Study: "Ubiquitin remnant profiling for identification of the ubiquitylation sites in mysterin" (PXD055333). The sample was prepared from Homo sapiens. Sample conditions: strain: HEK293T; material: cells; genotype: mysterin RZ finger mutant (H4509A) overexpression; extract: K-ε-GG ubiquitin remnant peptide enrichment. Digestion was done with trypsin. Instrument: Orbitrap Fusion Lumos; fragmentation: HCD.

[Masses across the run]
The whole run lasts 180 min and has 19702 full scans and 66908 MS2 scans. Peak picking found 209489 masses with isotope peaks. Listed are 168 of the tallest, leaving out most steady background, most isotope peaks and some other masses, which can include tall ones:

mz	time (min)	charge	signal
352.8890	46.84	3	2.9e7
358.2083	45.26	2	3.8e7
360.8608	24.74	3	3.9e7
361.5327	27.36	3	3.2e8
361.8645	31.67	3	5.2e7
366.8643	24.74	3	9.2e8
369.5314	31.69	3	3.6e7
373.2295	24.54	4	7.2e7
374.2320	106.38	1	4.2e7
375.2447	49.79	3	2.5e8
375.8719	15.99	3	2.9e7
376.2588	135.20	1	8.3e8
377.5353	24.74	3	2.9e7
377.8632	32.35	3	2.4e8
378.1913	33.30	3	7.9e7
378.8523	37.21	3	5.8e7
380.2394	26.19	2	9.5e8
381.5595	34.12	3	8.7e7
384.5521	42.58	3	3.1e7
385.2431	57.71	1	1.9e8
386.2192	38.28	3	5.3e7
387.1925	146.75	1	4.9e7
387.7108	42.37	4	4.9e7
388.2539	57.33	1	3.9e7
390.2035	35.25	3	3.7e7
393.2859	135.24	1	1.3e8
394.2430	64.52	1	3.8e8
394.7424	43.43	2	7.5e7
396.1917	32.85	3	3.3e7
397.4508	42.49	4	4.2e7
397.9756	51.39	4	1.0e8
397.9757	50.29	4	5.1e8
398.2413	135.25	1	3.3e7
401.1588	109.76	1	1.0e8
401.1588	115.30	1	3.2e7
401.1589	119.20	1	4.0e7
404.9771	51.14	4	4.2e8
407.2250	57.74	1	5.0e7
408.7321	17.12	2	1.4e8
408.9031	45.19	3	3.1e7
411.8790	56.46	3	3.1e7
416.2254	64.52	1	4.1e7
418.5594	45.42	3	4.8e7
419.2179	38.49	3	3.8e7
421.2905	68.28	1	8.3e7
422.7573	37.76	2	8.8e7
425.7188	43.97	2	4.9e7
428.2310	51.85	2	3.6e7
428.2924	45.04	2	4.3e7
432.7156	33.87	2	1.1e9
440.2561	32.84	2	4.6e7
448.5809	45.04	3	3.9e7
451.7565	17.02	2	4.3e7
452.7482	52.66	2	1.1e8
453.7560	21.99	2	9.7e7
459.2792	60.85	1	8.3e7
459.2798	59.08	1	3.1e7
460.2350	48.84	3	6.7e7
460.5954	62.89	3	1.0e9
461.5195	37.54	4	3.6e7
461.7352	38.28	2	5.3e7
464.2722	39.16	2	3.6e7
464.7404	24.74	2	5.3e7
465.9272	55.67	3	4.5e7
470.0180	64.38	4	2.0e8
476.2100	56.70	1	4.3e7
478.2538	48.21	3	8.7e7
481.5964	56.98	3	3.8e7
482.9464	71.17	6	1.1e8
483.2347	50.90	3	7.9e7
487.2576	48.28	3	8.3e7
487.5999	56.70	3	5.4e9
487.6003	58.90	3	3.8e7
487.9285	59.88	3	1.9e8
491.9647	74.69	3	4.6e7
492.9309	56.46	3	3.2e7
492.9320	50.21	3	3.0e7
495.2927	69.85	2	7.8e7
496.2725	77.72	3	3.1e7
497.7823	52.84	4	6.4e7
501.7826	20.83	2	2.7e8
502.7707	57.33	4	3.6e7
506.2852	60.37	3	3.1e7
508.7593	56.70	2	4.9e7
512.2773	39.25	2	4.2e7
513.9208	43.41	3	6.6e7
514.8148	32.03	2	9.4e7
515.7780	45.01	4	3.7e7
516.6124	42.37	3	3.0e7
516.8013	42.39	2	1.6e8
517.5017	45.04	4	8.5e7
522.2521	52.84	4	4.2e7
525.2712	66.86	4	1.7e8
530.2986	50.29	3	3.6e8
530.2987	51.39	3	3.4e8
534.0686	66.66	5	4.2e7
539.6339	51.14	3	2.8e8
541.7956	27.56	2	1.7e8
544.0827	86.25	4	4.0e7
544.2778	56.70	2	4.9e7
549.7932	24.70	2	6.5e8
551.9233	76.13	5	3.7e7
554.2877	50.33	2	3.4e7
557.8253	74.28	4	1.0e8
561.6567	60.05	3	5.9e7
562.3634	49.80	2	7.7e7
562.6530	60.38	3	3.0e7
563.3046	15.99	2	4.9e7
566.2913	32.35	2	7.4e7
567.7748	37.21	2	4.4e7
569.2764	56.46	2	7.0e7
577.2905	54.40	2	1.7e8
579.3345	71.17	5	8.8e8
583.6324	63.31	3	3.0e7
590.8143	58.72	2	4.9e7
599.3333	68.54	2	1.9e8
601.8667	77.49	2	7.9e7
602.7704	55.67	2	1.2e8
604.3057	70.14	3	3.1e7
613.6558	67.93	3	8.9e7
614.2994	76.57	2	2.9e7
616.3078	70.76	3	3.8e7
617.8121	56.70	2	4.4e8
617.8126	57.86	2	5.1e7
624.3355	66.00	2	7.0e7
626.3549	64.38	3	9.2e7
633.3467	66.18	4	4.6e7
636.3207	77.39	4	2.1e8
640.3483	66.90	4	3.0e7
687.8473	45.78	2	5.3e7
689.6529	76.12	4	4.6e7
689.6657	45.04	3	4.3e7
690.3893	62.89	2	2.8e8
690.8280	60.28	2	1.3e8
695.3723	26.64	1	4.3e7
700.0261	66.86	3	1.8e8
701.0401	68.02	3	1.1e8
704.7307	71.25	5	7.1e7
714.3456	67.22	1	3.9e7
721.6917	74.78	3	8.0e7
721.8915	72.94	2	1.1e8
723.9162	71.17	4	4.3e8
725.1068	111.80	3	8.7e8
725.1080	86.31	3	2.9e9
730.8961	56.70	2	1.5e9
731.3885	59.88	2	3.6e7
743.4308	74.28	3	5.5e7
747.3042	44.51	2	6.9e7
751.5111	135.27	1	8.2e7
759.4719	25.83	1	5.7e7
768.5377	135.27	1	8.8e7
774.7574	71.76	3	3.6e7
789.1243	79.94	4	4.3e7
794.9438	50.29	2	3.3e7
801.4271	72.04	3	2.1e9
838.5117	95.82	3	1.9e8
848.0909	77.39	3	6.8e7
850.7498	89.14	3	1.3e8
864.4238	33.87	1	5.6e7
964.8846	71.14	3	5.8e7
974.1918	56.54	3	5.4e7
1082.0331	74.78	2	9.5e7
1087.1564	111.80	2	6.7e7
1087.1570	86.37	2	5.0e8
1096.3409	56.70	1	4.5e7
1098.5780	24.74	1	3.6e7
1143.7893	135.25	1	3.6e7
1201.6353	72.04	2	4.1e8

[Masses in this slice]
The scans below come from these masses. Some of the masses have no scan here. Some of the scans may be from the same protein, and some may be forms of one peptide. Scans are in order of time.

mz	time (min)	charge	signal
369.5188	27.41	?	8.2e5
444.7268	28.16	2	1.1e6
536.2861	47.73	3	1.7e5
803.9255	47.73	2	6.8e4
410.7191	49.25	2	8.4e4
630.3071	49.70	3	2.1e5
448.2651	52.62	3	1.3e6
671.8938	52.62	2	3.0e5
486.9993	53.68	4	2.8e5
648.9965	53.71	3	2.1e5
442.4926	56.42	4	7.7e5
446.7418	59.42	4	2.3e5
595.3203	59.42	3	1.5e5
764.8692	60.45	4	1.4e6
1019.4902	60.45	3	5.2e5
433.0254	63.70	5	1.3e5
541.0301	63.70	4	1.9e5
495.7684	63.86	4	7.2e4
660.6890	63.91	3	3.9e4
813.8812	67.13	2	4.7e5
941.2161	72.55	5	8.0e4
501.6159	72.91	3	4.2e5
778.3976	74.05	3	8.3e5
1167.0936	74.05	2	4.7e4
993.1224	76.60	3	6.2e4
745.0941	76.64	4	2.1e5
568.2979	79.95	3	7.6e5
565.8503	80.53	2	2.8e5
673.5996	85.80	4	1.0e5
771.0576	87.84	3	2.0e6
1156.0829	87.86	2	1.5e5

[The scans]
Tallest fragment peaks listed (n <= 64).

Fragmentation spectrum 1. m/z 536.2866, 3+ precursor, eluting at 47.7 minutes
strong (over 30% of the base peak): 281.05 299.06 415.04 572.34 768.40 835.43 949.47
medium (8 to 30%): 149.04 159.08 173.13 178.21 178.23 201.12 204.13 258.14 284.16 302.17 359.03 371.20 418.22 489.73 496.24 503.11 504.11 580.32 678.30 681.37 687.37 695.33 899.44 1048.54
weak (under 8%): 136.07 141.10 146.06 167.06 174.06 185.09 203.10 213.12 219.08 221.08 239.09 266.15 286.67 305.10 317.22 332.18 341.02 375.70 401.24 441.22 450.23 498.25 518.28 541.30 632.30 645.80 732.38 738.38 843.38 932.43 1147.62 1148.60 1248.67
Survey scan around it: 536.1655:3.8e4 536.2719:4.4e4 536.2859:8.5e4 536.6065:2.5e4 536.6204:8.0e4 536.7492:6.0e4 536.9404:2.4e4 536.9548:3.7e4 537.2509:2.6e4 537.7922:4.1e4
Fragment assignments: y2+ = 204.13, y4+ = 496.24, y5+ = 738.38, y6+ = 835.43, y6++ = 418.22, y7+ = 949.47, y8+ = 1048.54, y9+ = 1147.62, y10+ = 1248.67, b2+ = 159.08, b3+ = 258.14, y7-NH3+ = 932.43, b6-H2O+ = 541.30, int(VTT-H2O) = 284.16, int(VTT) = 302.17, int(VTTV) = 401.24, int(PK(gg)YE) = 632.30, imm(Y) = 136.07
Candidate peptides:
#1 SAVTTVVNPK(gg)YEGK | 0.98
Source protein: Integrin beta-1 (ITGB1, P05556)

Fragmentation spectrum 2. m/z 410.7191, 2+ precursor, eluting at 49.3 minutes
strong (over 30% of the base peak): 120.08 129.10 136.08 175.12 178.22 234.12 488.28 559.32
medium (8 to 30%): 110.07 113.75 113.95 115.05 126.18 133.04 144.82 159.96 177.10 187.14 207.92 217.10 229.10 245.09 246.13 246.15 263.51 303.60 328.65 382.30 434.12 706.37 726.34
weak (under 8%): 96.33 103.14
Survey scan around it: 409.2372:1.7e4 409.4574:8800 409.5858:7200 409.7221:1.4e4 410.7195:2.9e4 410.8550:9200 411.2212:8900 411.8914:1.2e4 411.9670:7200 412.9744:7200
Fragment assignments: y1+ = 175.12, y2+ = 246.15, y4+ = 488.28, y5+ = 559.32, b2-NH3+ = 245.09, a2+ = 234.12, imm(F) = 120.08
Candidate peptides:
#1 NFAELAR | 0.75
Source protein: Peptidyl-prolyl cis-trans isomerase-like 1 (PPIL1, Q9Y3C6), if the peptide is right

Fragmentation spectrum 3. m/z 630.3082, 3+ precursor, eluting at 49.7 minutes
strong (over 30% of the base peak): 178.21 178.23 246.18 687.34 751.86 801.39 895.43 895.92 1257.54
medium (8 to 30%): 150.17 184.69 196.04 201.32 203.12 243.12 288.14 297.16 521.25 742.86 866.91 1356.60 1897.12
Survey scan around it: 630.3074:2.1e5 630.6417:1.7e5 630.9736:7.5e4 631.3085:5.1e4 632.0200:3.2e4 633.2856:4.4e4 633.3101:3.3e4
Fragment assignments: y2+ = 246.18, y12++ = 687.34, y13++ = 751.86, y14++ = 801.39, y15++ = 866.91, y16++ = 895.43, b3+ = 288.14, y13-H2O++ = 742.86, y16++ M+1 = 895.92
Candidate peptides:
#1 VGMVETNSQDRPVDDVK | 0.90
Source protein: Peptidyl-prolyl cis-trans isomerase-like 1 (PPIL1, Q9Y3C6)

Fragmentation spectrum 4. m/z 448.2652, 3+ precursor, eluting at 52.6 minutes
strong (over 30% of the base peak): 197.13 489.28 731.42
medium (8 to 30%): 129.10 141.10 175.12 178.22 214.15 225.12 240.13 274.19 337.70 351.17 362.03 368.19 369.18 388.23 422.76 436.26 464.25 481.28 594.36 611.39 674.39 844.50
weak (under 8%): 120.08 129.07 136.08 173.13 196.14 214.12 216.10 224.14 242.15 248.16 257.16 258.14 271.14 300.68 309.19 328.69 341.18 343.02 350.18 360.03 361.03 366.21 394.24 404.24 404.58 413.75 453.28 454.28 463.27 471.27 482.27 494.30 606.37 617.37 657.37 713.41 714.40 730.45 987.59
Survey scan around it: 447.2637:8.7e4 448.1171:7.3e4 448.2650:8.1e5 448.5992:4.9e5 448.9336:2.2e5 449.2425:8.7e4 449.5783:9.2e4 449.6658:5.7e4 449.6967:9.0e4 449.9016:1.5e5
Fragment assignments: y1+ = 175.12, y2+ = 274.19, y3+ = 388.23, y4+ = 489.28, y5+ = 731.42, y5++ = 366.21, y6+ = 844.50, y6++ = 422.76, b2+ = 242.15, y2-NH3+ = 257.16, y4-H2O+ = 471.27, y5-H2O+ = 713.41, y6-H2O++ = 413.75, b2-H2O+ = 224.14, b2-NH3+ = 225.12, b4-H2O+ = 368.19, b4-NH3+ = 369.18, b5-H2O+ = 481.28, b6-H2O+ = 594.36, a2+ = 214.15, int(NV) = 214.12, int(TN) = 216.10, int(LGS-H2O) = 240.13, int(LGS) = 258.14
Candidate peptides:
#1 QLGSILK(gg)TNVR | 0.99
Source protein: Exportin-1 (XPO1, O14980)

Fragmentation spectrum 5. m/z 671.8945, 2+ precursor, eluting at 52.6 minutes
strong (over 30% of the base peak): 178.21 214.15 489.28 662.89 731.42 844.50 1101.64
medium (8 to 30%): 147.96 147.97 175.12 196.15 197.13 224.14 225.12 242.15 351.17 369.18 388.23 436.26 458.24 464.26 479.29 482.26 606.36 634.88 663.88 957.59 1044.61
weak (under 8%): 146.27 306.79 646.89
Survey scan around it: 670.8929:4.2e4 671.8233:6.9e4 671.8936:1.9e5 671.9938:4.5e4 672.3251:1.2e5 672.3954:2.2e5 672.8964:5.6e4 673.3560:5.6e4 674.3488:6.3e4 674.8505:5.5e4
Same neutral mass as scan 4, in a different charge state and at about the same time. Shared peaks include that scan's b2+, y1+, y3+, y4+, y5+ and y6+.
Fragment assignments: y1+ = 175.12, y3+ = 388.23, y4+ = 489.28, y5+ = 731.42, y6+ = 844.50, y7+ = 957.59, y7++ = 479.29, y8+ = 1044.61, y9+ = 1101.64, b2+ = 242.15, b2-H2O+ = 224.14, b2-NH3+ = 225.12, b4-NH3+ = 369.18, b5-NH3+ = 482.26, a2+ = 214.15, prec-H2O++ = 662.89
Candidate peptides:
#1 QLGSILK(gg)TNVR | 0.99
Source protein: Exportin-1 (XPO1, O14980)

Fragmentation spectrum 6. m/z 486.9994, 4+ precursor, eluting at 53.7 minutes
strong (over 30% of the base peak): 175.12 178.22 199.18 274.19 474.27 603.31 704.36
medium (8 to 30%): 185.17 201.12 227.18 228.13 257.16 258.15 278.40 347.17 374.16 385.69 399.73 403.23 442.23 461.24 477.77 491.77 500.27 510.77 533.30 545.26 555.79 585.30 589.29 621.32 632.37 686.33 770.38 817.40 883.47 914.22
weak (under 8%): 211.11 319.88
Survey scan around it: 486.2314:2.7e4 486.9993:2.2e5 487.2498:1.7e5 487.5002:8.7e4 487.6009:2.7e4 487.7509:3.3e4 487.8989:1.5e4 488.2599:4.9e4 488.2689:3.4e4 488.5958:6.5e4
Fragment assignments: y1+ = 175.12, y2+ = 274.19, y3+ = 403.23, y4+ = 474.27, y5+ = 603.31, y6+ = 704.36, b3+ = 374.16, b6+ = 770.38, b6++ = 385.69, b7+ = 883.47, b7++ = 442.23, b8++ = 491.77, b9++ = 555.79, b10++ = 621.32, y2-NH3+ = 257.16, y5-H2O+ = 585.30, y7-H2O+ = 817.40, int(VQ) = 228.13
Candidate peptides:
#1 GC(cam)RPGK(gg)IVQMTEAEVR | 0.99
Source protein: Serine/threonine-protein phosphatase PP1-beta catalytic subunit (PPP1CB, P62140)

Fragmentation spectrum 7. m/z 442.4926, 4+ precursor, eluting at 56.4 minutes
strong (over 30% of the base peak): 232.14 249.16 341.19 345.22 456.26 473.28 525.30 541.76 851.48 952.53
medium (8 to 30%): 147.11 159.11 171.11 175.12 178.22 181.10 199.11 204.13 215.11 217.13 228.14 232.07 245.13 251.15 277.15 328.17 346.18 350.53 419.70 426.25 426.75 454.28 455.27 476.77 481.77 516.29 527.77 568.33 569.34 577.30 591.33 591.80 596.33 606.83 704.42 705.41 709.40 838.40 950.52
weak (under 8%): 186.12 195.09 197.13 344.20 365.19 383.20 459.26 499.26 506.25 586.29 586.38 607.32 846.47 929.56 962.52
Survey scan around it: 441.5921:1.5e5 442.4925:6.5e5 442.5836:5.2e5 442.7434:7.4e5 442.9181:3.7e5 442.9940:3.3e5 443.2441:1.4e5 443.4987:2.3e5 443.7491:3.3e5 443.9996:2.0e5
Fragment assignments: y1+ = 175.12, y2+ = 232.14, y3+ = 345.22, y4+ = 473.28, y8+ = 929.56, b2+ = 232.07, b7+ = 838.40, b7++ = 419.70, b9++ = 541.76, y2-NH3+ = 215.11, y4-H2O+ = 455.27, y4-NH3+ = 456.26, y5-NH3+ = 569.34, y9-NH3++ = 525.30, int(PFV) = 344.20, int(AVGH) = 365.19
Candidate peptides:
#1 AC(cam)K(gg)AVGHPFVIQLGR | 0.99
Source protein: Exportin-1 (XPO1, O14980)

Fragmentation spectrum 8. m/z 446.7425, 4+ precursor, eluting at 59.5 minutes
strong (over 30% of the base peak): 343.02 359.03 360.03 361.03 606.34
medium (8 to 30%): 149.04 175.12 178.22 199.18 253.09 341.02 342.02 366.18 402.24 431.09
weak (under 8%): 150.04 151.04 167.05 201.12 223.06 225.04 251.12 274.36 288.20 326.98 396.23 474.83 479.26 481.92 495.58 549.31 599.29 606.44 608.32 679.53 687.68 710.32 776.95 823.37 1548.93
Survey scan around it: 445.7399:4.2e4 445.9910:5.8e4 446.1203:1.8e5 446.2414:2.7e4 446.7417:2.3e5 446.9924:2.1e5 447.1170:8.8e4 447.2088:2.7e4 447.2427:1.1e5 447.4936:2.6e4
Fragment assignments: y1+ = 175.12, y2+ = 288.20, y3+ = 402.24, y4+ = 549.31, y5+ = 606.34, b4+ = 479.26, a2+ = 199.18, int(IDH) = 366.18
Candidate peptides:
#1 LIDHLENTK(gg)GFNLR | 0.90
Source protein: Probable ATP-dependent RNA helicase DDX47 (DDX47, Q9H0S4)

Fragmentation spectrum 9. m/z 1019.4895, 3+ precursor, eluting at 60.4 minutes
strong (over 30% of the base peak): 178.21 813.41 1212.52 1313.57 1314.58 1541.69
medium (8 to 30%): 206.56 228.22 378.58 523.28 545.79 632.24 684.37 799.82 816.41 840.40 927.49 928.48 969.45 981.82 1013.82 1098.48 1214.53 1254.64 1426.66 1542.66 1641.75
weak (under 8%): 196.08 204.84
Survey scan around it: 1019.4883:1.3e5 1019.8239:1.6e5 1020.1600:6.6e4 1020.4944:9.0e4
Fragment assignments: y5+ = 523.28, y8+ = 840.40, y9+ = 969.45, y10+ = 1098.48, y11+ = 1212.52, y12+ = 1313.57, y13+ = 1426.66, y14+ = 1541.69, b6+ = 684.37, b7+ = 813.41, prec-NH3+++ = 1013.82, y12+ M+1 = 1314.58
Candidate peptides:
#1 RPETISEPK(gg)TYVDLTNEETTDSTTSK | 0.90
Source protein: Tyrosyl-DNA phosphodiesterase 2 (TDP2, O95551)

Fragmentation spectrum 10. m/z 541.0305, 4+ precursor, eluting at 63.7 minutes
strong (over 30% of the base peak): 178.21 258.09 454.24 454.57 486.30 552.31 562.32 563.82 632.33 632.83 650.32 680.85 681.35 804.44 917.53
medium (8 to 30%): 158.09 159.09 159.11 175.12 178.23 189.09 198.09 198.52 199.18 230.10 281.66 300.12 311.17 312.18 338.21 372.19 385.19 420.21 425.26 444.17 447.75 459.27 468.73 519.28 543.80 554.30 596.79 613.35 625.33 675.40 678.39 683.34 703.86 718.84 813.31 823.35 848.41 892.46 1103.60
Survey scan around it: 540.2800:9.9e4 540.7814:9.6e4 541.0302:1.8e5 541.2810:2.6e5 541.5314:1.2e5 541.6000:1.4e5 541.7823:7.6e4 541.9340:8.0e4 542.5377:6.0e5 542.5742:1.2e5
Fragment assignments: y1+ = 175.12, y2+ = 312.18, y3+ = 425.26, y4+ = 562.32, y4++ = 281.66, y5+ = 675.40, y5++ = 338.21, y6+ = 804.44, y7+ = 917.53, y7++ = 459.27, y8+ = 1103.60, y8++ = 552.31, y9++ = 632.33, y10++ = 680.85, y10+++ = 454.24, y1-NH3+ = 158.09, y8-NH3++ = 543.80, b2-H2O+ = 198.09, b3-H2O+ = 311.17, b4-NH3+ = 554.30, b5-NH3+ = 683.34, int(PC(cam)-CO) = 230.10, int(PC(cam)) = 258.09, int(K(gg)E) = 372.19, int(PC(cam)W) = 444.17, imm(W) = 159.09, y10+++ M+1 = 454.57, y9++ M+1 = 632.83, y10++ M+1 = 681.35
Candidate peptides:
#1 QSIK(gg)ETPC(cam)WIEIHLHR | 0.99
Source protein: Mothers against decapentaplegic homolog 4 (SMAD4, Q13485)

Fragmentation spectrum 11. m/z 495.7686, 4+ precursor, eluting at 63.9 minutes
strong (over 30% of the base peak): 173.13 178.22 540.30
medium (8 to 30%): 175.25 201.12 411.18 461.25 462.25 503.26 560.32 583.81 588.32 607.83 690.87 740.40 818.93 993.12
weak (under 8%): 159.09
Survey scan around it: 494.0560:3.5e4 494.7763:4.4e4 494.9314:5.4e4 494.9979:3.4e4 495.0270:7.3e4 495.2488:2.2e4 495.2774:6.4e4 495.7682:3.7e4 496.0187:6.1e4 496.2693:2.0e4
Fragment assignments: y6+ = 740.40, y8++ = 540.30, y9++ = 583.81, y11++ = 690.87, b2+ = 201.12, a2+ = 173.13
Candidate peptides:
#1 SLQSALDVSPK(gg)HVLSER | 0.90
Source protein: Serine/threonine-protein kinase VRK3 (VRK3, Q8IV63)

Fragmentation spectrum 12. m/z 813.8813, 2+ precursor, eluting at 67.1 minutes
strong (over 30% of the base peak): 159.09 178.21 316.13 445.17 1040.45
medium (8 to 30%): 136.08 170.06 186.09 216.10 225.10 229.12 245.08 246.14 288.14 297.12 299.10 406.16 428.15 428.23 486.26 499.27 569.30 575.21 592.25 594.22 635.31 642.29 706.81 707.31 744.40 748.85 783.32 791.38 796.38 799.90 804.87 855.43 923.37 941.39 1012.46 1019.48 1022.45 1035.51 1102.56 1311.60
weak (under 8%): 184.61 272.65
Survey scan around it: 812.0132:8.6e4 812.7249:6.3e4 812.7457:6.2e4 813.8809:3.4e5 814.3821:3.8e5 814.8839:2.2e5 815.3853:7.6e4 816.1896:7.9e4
Fragment assignments: y2+ = 246.14, y6+ = 744.40, y8+ = 1035.51, b2+ = 316.13, b3+ = 445.17, b4+ = 592.25, y2-NH3+ = 229.12, y7-NH3+ = 855.43, y7-NH3++ = 428.23, a2+ = 288.14, prec-H2O++ = 804.87, int(EEF) = 406.16, imm(Y) = 136.08, imm(W) = 159.09
Candidate peptides:
#1 WEEFYQGK(gg)QANL | 0.90
Source protein: Bromodomain adjacent to zinc finger domain protein 2A (BAZ2A, Q9UIF9)

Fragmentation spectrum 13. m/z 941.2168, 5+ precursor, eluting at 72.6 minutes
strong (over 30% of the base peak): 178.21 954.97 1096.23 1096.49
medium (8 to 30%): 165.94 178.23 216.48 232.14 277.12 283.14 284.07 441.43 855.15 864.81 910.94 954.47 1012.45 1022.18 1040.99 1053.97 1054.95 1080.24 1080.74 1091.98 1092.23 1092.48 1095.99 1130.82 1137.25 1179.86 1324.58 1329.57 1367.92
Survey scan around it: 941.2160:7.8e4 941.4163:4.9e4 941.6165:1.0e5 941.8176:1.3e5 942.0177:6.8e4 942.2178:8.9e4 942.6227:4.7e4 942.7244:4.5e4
Fragment assignments: no assignments
Candidate peptides: unknown

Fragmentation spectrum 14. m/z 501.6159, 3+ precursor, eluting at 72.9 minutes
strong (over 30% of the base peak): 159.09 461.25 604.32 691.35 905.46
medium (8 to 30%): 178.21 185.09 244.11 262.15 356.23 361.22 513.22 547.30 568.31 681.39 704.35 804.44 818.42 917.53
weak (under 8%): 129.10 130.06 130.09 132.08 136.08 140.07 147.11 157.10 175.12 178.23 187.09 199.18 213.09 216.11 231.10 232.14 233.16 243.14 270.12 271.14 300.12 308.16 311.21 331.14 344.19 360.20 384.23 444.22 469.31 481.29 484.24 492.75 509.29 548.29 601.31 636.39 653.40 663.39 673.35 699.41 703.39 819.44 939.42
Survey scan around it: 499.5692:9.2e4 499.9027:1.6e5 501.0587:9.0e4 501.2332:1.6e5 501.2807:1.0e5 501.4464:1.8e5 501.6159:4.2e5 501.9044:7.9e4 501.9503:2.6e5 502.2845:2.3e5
Fragment assignments: y1+ = 175.12, y2+ = 262.15, y3+ = 361.22, y4+ = 547.30, y5+ = 604.32, y6+ = 691.35, y7+ = 804.44, y8+ = 917.53, b2+ = 231.10, y3-NH3+ = 344.19, b2-H2O+ = 213.09, b4-H2O+ = 568.31, b5-H2O+ = 681.39, int(GW-CO) = 216.11, int(GW) = 244.11, int(SGW) = 331.14, int(LK(gg)) = 356.23, int(LK(gg)L) = 469.31, imm(W) = 159.09
Candidate peptides:
#1 ETLK(gg)LISGWVSR | 0.99
Source protein: Exportin-1 (XPO1, O14980)

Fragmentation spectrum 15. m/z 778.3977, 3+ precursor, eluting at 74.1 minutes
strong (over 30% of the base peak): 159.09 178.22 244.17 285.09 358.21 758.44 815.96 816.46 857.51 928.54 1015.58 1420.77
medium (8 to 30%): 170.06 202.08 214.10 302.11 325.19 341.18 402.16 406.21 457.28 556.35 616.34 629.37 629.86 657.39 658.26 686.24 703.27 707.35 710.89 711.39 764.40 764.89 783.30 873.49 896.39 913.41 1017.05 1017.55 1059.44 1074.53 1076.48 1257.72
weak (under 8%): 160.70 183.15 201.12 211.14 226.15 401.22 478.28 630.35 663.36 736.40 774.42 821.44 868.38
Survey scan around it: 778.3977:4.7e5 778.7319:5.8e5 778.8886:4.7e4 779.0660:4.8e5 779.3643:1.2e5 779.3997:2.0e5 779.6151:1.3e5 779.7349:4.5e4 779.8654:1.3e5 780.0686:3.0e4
Fragment assignments: y2+ = 244.17, y3+ = 358.21, y4+ = 457.28, y5+ = 556.35, y6+ = 657.39, y7+ = 758.44, y8+ = 857.51, y9+ = 928.54, y10+ = 1015.58, y11+ = 1257.72, y11++ = 629.37, y12+ = 1420.77, y12++ = 710.89, y14++ = 815.96, b2+ = 302.11, b6+ = 703.27, b8+ = 913.41, b9+ = 1076.48, y2-H2O+ = 226.15, y3-NH3+ = 341.18, b6-NH3+ = 686.24, b7-NH3+ = 783.30, b8-NH3+ = 896.39, b9-NH3+ = 1059.44, int(PI-CO) = 183.15, int(VT) = 201.12, int(PI) = 211.14, int(NPI) = 325.19, int(TGEN) = 402.16, int(YK(gg)) = 406.21, int(PIYK(gg)SA) = 774.42, imm(W) = 159.09, y12++ M+1 = 711.39, y14++ M+1 = 816.46
Candidate peptides:
#1 WDTGENPIYK(gg)SAVTTVVNPK | 0.99
Source protein: Integrin beta-1 (ITGB1, P05556)

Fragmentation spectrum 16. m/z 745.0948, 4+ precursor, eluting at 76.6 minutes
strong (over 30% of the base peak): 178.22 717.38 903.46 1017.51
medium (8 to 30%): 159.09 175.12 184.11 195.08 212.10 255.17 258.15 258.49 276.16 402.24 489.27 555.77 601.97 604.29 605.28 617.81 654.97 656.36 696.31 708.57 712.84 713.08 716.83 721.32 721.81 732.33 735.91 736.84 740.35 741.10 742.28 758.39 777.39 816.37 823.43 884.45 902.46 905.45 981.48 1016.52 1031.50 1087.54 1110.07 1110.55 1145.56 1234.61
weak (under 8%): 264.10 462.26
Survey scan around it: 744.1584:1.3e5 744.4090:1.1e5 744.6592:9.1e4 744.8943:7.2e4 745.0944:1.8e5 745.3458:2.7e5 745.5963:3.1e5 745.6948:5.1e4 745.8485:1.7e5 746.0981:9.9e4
Fragment assignments: y2+ = 276.16, y4+ = 489.27, y5+ = 604.29, y6+ = 717.38, y7+ = 903.46, y9+ = 1145.56, b2+ = 212.10, b8+ = 816.37, y2-H2O+ = 258.15, b2-NH3+ = 195.08, b13-NH3++ = 721.81, a2+ = 184.11, imm(W) = 159.09
Candidate peptides:
#1 NPGNQAAYEHFETMK(gg)NQWIDNVEK | 0.90
Source protein: Vinculin (VCL, P18206)

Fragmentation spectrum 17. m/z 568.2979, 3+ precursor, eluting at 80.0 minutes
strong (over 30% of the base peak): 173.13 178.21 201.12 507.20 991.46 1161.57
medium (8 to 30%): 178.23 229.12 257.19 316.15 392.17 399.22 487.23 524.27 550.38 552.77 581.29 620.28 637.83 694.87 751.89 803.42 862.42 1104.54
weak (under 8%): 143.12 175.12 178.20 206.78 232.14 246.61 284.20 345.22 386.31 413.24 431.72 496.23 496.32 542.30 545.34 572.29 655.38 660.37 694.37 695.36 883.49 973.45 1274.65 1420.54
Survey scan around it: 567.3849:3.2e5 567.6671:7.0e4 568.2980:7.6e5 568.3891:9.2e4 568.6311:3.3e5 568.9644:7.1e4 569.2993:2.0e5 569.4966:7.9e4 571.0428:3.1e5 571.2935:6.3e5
Fragment assignments: y1+ = 175.12, y2+ = 232.14, y3+ = 392.17, y4+ = 507.20, y5+ = 620.28, y6+ = 862.42, y6++ = 431.72, y7+ = 991.46, y7++ = 496.23, y8+ = 1104.54, y8++ = 552.77, y9+ = 1161.57, y9++ = 581.29, y10+ = 1274.65, y10++ = 637.83, y11++ = 694.37, y12++ = 751.89, b2+ = 201.12, b3+ = 316.15, y7-H2O+ = 973.45, y7-H2O++ = 487.23, y9-H2O++ = 572.29, a2+ = 173.13, int(LD) = 229.12, int(LLG) = 284.20, int(DLLG) = 399.22, int(LGLE) = 413.24, int(GLEK(gg)) = 542.30
Candidate peptides:
#1 SLDLLGLEK(gg)LDC(cam)GR | 0.99
Source protein: Tyrosyl-DNA phosphodiesterase 2 (TDP2, O95551)

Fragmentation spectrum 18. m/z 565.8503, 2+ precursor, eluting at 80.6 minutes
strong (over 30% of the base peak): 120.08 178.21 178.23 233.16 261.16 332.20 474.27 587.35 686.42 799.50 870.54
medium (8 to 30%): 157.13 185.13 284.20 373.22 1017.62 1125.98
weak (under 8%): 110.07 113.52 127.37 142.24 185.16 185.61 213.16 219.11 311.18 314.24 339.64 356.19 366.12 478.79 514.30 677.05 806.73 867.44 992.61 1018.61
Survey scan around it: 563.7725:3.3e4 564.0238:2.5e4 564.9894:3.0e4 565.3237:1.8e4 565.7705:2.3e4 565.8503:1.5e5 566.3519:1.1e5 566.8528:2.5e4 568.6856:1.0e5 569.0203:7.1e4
Fragment assignments: y3+ = 373.22, y4+ = 474.27, y5+ = 587.35, y6+ = 686.42, y7+ = 799.50, y8+ = 870.54, y9+ = 1017.62, b2+ = 261.16, b3+ = 332.20, y3-NH3+ = 356.19, a2+ = 233.16, int(AL-CO) = 157.13, int(AL) = 185.13, int(LV-CO) = 185.16, int(LV) = 213.16, int(FA) = 219.11, int(ALV) = 284.20, imm(F) = 120.08
Candidate peptides:
#1 LFALVLTPTR | 0.99
Source protein: Probable ATP-dependent RNA helicase DDX47 (DDX47, Q9H0S4)

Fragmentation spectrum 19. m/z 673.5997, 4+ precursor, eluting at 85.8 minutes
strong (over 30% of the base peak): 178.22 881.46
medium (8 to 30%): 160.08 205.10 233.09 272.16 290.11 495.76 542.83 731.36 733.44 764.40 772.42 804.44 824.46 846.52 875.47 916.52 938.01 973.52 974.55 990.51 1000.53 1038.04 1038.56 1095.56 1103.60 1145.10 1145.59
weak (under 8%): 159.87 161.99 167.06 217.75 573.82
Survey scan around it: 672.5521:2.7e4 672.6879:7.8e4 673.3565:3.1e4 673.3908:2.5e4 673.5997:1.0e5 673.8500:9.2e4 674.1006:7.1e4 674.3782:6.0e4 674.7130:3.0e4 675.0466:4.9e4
Fragment assignments: y7+ = 804.44, y8+ = 875.47, y9+ = 990.51, y9++ = 495.76, y10+ = 1103.60, y15++ = 881.46, y16++ = 938.01, y17++ = 973.52, y18++ = 1038.04, y19++ = 1095.56, y20++ = 1145.10, b2+ = 233.09, b3+ = 290.11, a2+ = 205.10, int(TGL) = 272.16, y20++ M+1 = 1145.59
Candidate peptides:
#1 MTGLVDEAIDTK(gg)SLLDASEEAIKK | 0.99
Source protein: Vinculin (VCL, P18206)

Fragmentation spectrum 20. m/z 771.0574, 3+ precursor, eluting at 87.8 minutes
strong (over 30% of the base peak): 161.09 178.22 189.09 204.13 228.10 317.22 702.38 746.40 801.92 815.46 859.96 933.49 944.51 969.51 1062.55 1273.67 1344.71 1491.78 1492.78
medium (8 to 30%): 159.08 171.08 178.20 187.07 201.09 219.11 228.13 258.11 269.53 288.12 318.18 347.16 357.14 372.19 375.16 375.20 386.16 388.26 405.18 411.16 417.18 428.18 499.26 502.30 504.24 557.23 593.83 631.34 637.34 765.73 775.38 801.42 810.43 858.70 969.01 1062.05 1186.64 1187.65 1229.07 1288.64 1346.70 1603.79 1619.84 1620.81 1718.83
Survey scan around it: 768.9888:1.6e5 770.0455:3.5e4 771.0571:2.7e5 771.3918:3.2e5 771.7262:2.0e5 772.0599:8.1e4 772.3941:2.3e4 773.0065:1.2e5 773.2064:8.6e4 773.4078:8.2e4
Fragment assignments: y2+ = 204.13, y3+ = 317.22, y4+ = 388.26, y5+ = 502.30, y6+ = 631.34, y7+ = 702.38, y8+ = 815.46, y9+ = 944.51, y10+ = 1186.64, y10++ = 593.83, y11+ = 1273.67, y11++ = 637.34, y12+ = 1344.71, y13+ = 1491.78, y13++ = 746.40, y14+ = 1619.84, y14++ = 810.43, y15++ = 859.96, y16++ = 933.49, y17++ = 969.01, y19++ = 1062.05, b2+ = 189.09, b4+ = 375.16, y14-H2O++ = 801.42, y14-NH3++ = 801.92, b2-H2O+ = 171.08, b3-H2O+ = 228.10, b4-H2O+ = 357.14, b5-H2O+ = 428.18, a2+ = 161.09, int(TG) = 159.08, int(GE) = 187.07, int(EA) = 201.09, int(AF) = 219.11, int(VQ) = 228.13, int(GEA) = 258.11, int(TGE) = 288.12, int(AFV) = 318.18, int(K(gg)E) = 372.19, int(FVQ) = 375.20, int(GEAF) = 405.18, y17++ M+1 = 969.51, y19++ M+1 = 1062.55, y10+ M+1 = 1187.65, y13+ M+1 = 1492.78
Candidate peptides:
#1 STGEAFVQFASK(gg)EIAENALGK | 0.99
Source protein: Heterogeneous nuclear ribonucleoprotein H3 (HNRNPH3, P31942)

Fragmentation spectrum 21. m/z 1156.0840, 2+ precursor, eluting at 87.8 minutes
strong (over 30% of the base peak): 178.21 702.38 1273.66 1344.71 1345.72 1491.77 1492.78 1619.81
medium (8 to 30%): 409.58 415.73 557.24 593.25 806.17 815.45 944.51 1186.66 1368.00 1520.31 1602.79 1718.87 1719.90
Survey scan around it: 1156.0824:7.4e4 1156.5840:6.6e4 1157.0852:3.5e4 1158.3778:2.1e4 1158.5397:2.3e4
Same neutral mass as scan 20, at another charge and at about the same time. Shared peaks include that scan's y7+, y8+, y9+, y10+, y11+, y12+, y13+ and y14+.
Fragment assignments: y7+ = 702.38, y8+ = 815.45, y9+ = 944.51, y10+ = 1186.66, y11+ = 1273.66, y12+ = 1344.71, y13+ = 1491.77, y14+ = 1619.81, y15+ = 1718.87, b6+ = 593.25, y14-NH3+ = 1602.79, y13+ M+1 = 1492.78
Candidate peptides:
#1 STGEAFVQFASK(gg)EIAENALGK | 0.90
Source protein: Heterogeneous nuclear ribonucleoprotein H3 (HNRNPH3, P31942)

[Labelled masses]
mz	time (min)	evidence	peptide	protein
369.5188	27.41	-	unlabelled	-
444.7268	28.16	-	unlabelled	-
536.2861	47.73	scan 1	SAVTTVVNPK(gg)YEGK	ITGB1
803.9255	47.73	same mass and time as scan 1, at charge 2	SAVTTVVNPK(gg)YEGK	ITGB1
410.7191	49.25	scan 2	NFAELAR (uncertain)	PPIL1, if the peptide is right
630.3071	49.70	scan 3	VGMVETNSQDRPVDDVK	PPIL1
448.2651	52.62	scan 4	QLGSILK(gg)TNVR	XPO1
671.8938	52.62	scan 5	QLGSILK(gg)TNVR	XPO1
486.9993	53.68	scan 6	GC(cam)RPGK(gg)IVQMTEAEVR	PPP1CB
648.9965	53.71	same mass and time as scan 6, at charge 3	GC(cam)RPGK(gg)IVQMTEAEVR	PPP1CB
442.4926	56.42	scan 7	AC(cam)K(gg)AVGHPFVIQLGR	XPO1
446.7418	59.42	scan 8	LIDHLENTK(gg)GFNLR	DDX47
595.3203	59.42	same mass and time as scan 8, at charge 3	LIDHLENTK(gg)GFNLR	DDX47
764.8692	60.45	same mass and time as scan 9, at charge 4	RPETISEPK(gg)TYVDLTNEETTDSTTSK	TDP2
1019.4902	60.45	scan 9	RPETISEPK(gg)TYVDLTNEETTDSTTSK	TDP2
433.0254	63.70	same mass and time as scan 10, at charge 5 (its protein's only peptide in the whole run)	QSIK(gg)ETPC(cam)WIEIHLHR	SMAD4 (rests on one peptide)
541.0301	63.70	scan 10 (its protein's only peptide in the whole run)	QSIK(gg)ETPC(cam)WIEIHLHR	SMAD4 (rests on one peptide)
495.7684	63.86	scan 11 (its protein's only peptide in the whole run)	SLQSALDVSPK(gg)HVLSER	VRK3 (rests on one peptide)
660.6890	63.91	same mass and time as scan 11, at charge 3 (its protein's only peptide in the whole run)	SLQSALDVSPK(gg)HVLSER	VRK3 (rests on one peptide)
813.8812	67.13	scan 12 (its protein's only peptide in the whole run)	WEEFYQGK(gg)QANL	BAZ2A (rests on one peptide)
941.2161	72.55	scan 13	unlabelled	-
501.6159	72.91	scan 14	ETLK(gg)LISGWVSR	XPO1
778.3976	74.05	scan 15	WDTGENPIYK(gg)SAVTTVVNPK	ITGB1
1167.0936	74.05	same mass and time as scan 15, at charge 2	WDTGENPIYK(gg)SAVTTVVNPK	ITGB1
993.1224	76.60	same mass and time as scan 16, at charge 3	NPGNQAAYEHFETMK(gg)NQWIDNVEK	VCL
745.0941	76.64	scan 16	NPGNQAAYEHFETMK(gg)NQWIDNVEK	VCL
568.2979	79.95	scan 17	SLDLLGLEK(gg)LDC(cam)GR	TDP2
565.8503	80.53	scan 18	LFALVLTPTR	DDX47
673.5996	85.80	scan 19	MTGLVDEAIDTK(gg)SLLDASEEAIKK	VCL
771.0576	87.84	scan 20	STGEAFVQFASK(gg)EIAENALGK	HNRNPH3
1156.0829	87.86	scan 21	STGEAFVQFASK(gg)EIAENALGK	HNRNPH3

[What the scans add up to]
- Scans 1 and 15: 2 peptides of Integrin beta-1 (ITGB1, P05556). These scans cover residues 775-798 of its 798 residues.
- Scans 4, 5, 7 and 14: 3 peptides of Exportin-1 (XPO1, O14980). These scans cover residues 687-712 and 754-765 of its 1071 residues.
- Scans 8 and 18: 2 peptides of Probable ATP-dependent RNA helicase DDX47 (DDX47, Q9H0S4). These scans cover residues 93-102 and 153-166 of its 455 residues.
- Scans 9 and 17: 2 peptides of Tyrosyl-DNA phosphodiesterase 2 (TDP2, O95551). These scans cover residues 74-99 and 333-346 of its 362 residues.
- Scans 16 and 19: 2 peptides of Vinculin (VCL, P18206). These scans cover residues 685-732 of its 1134 residues.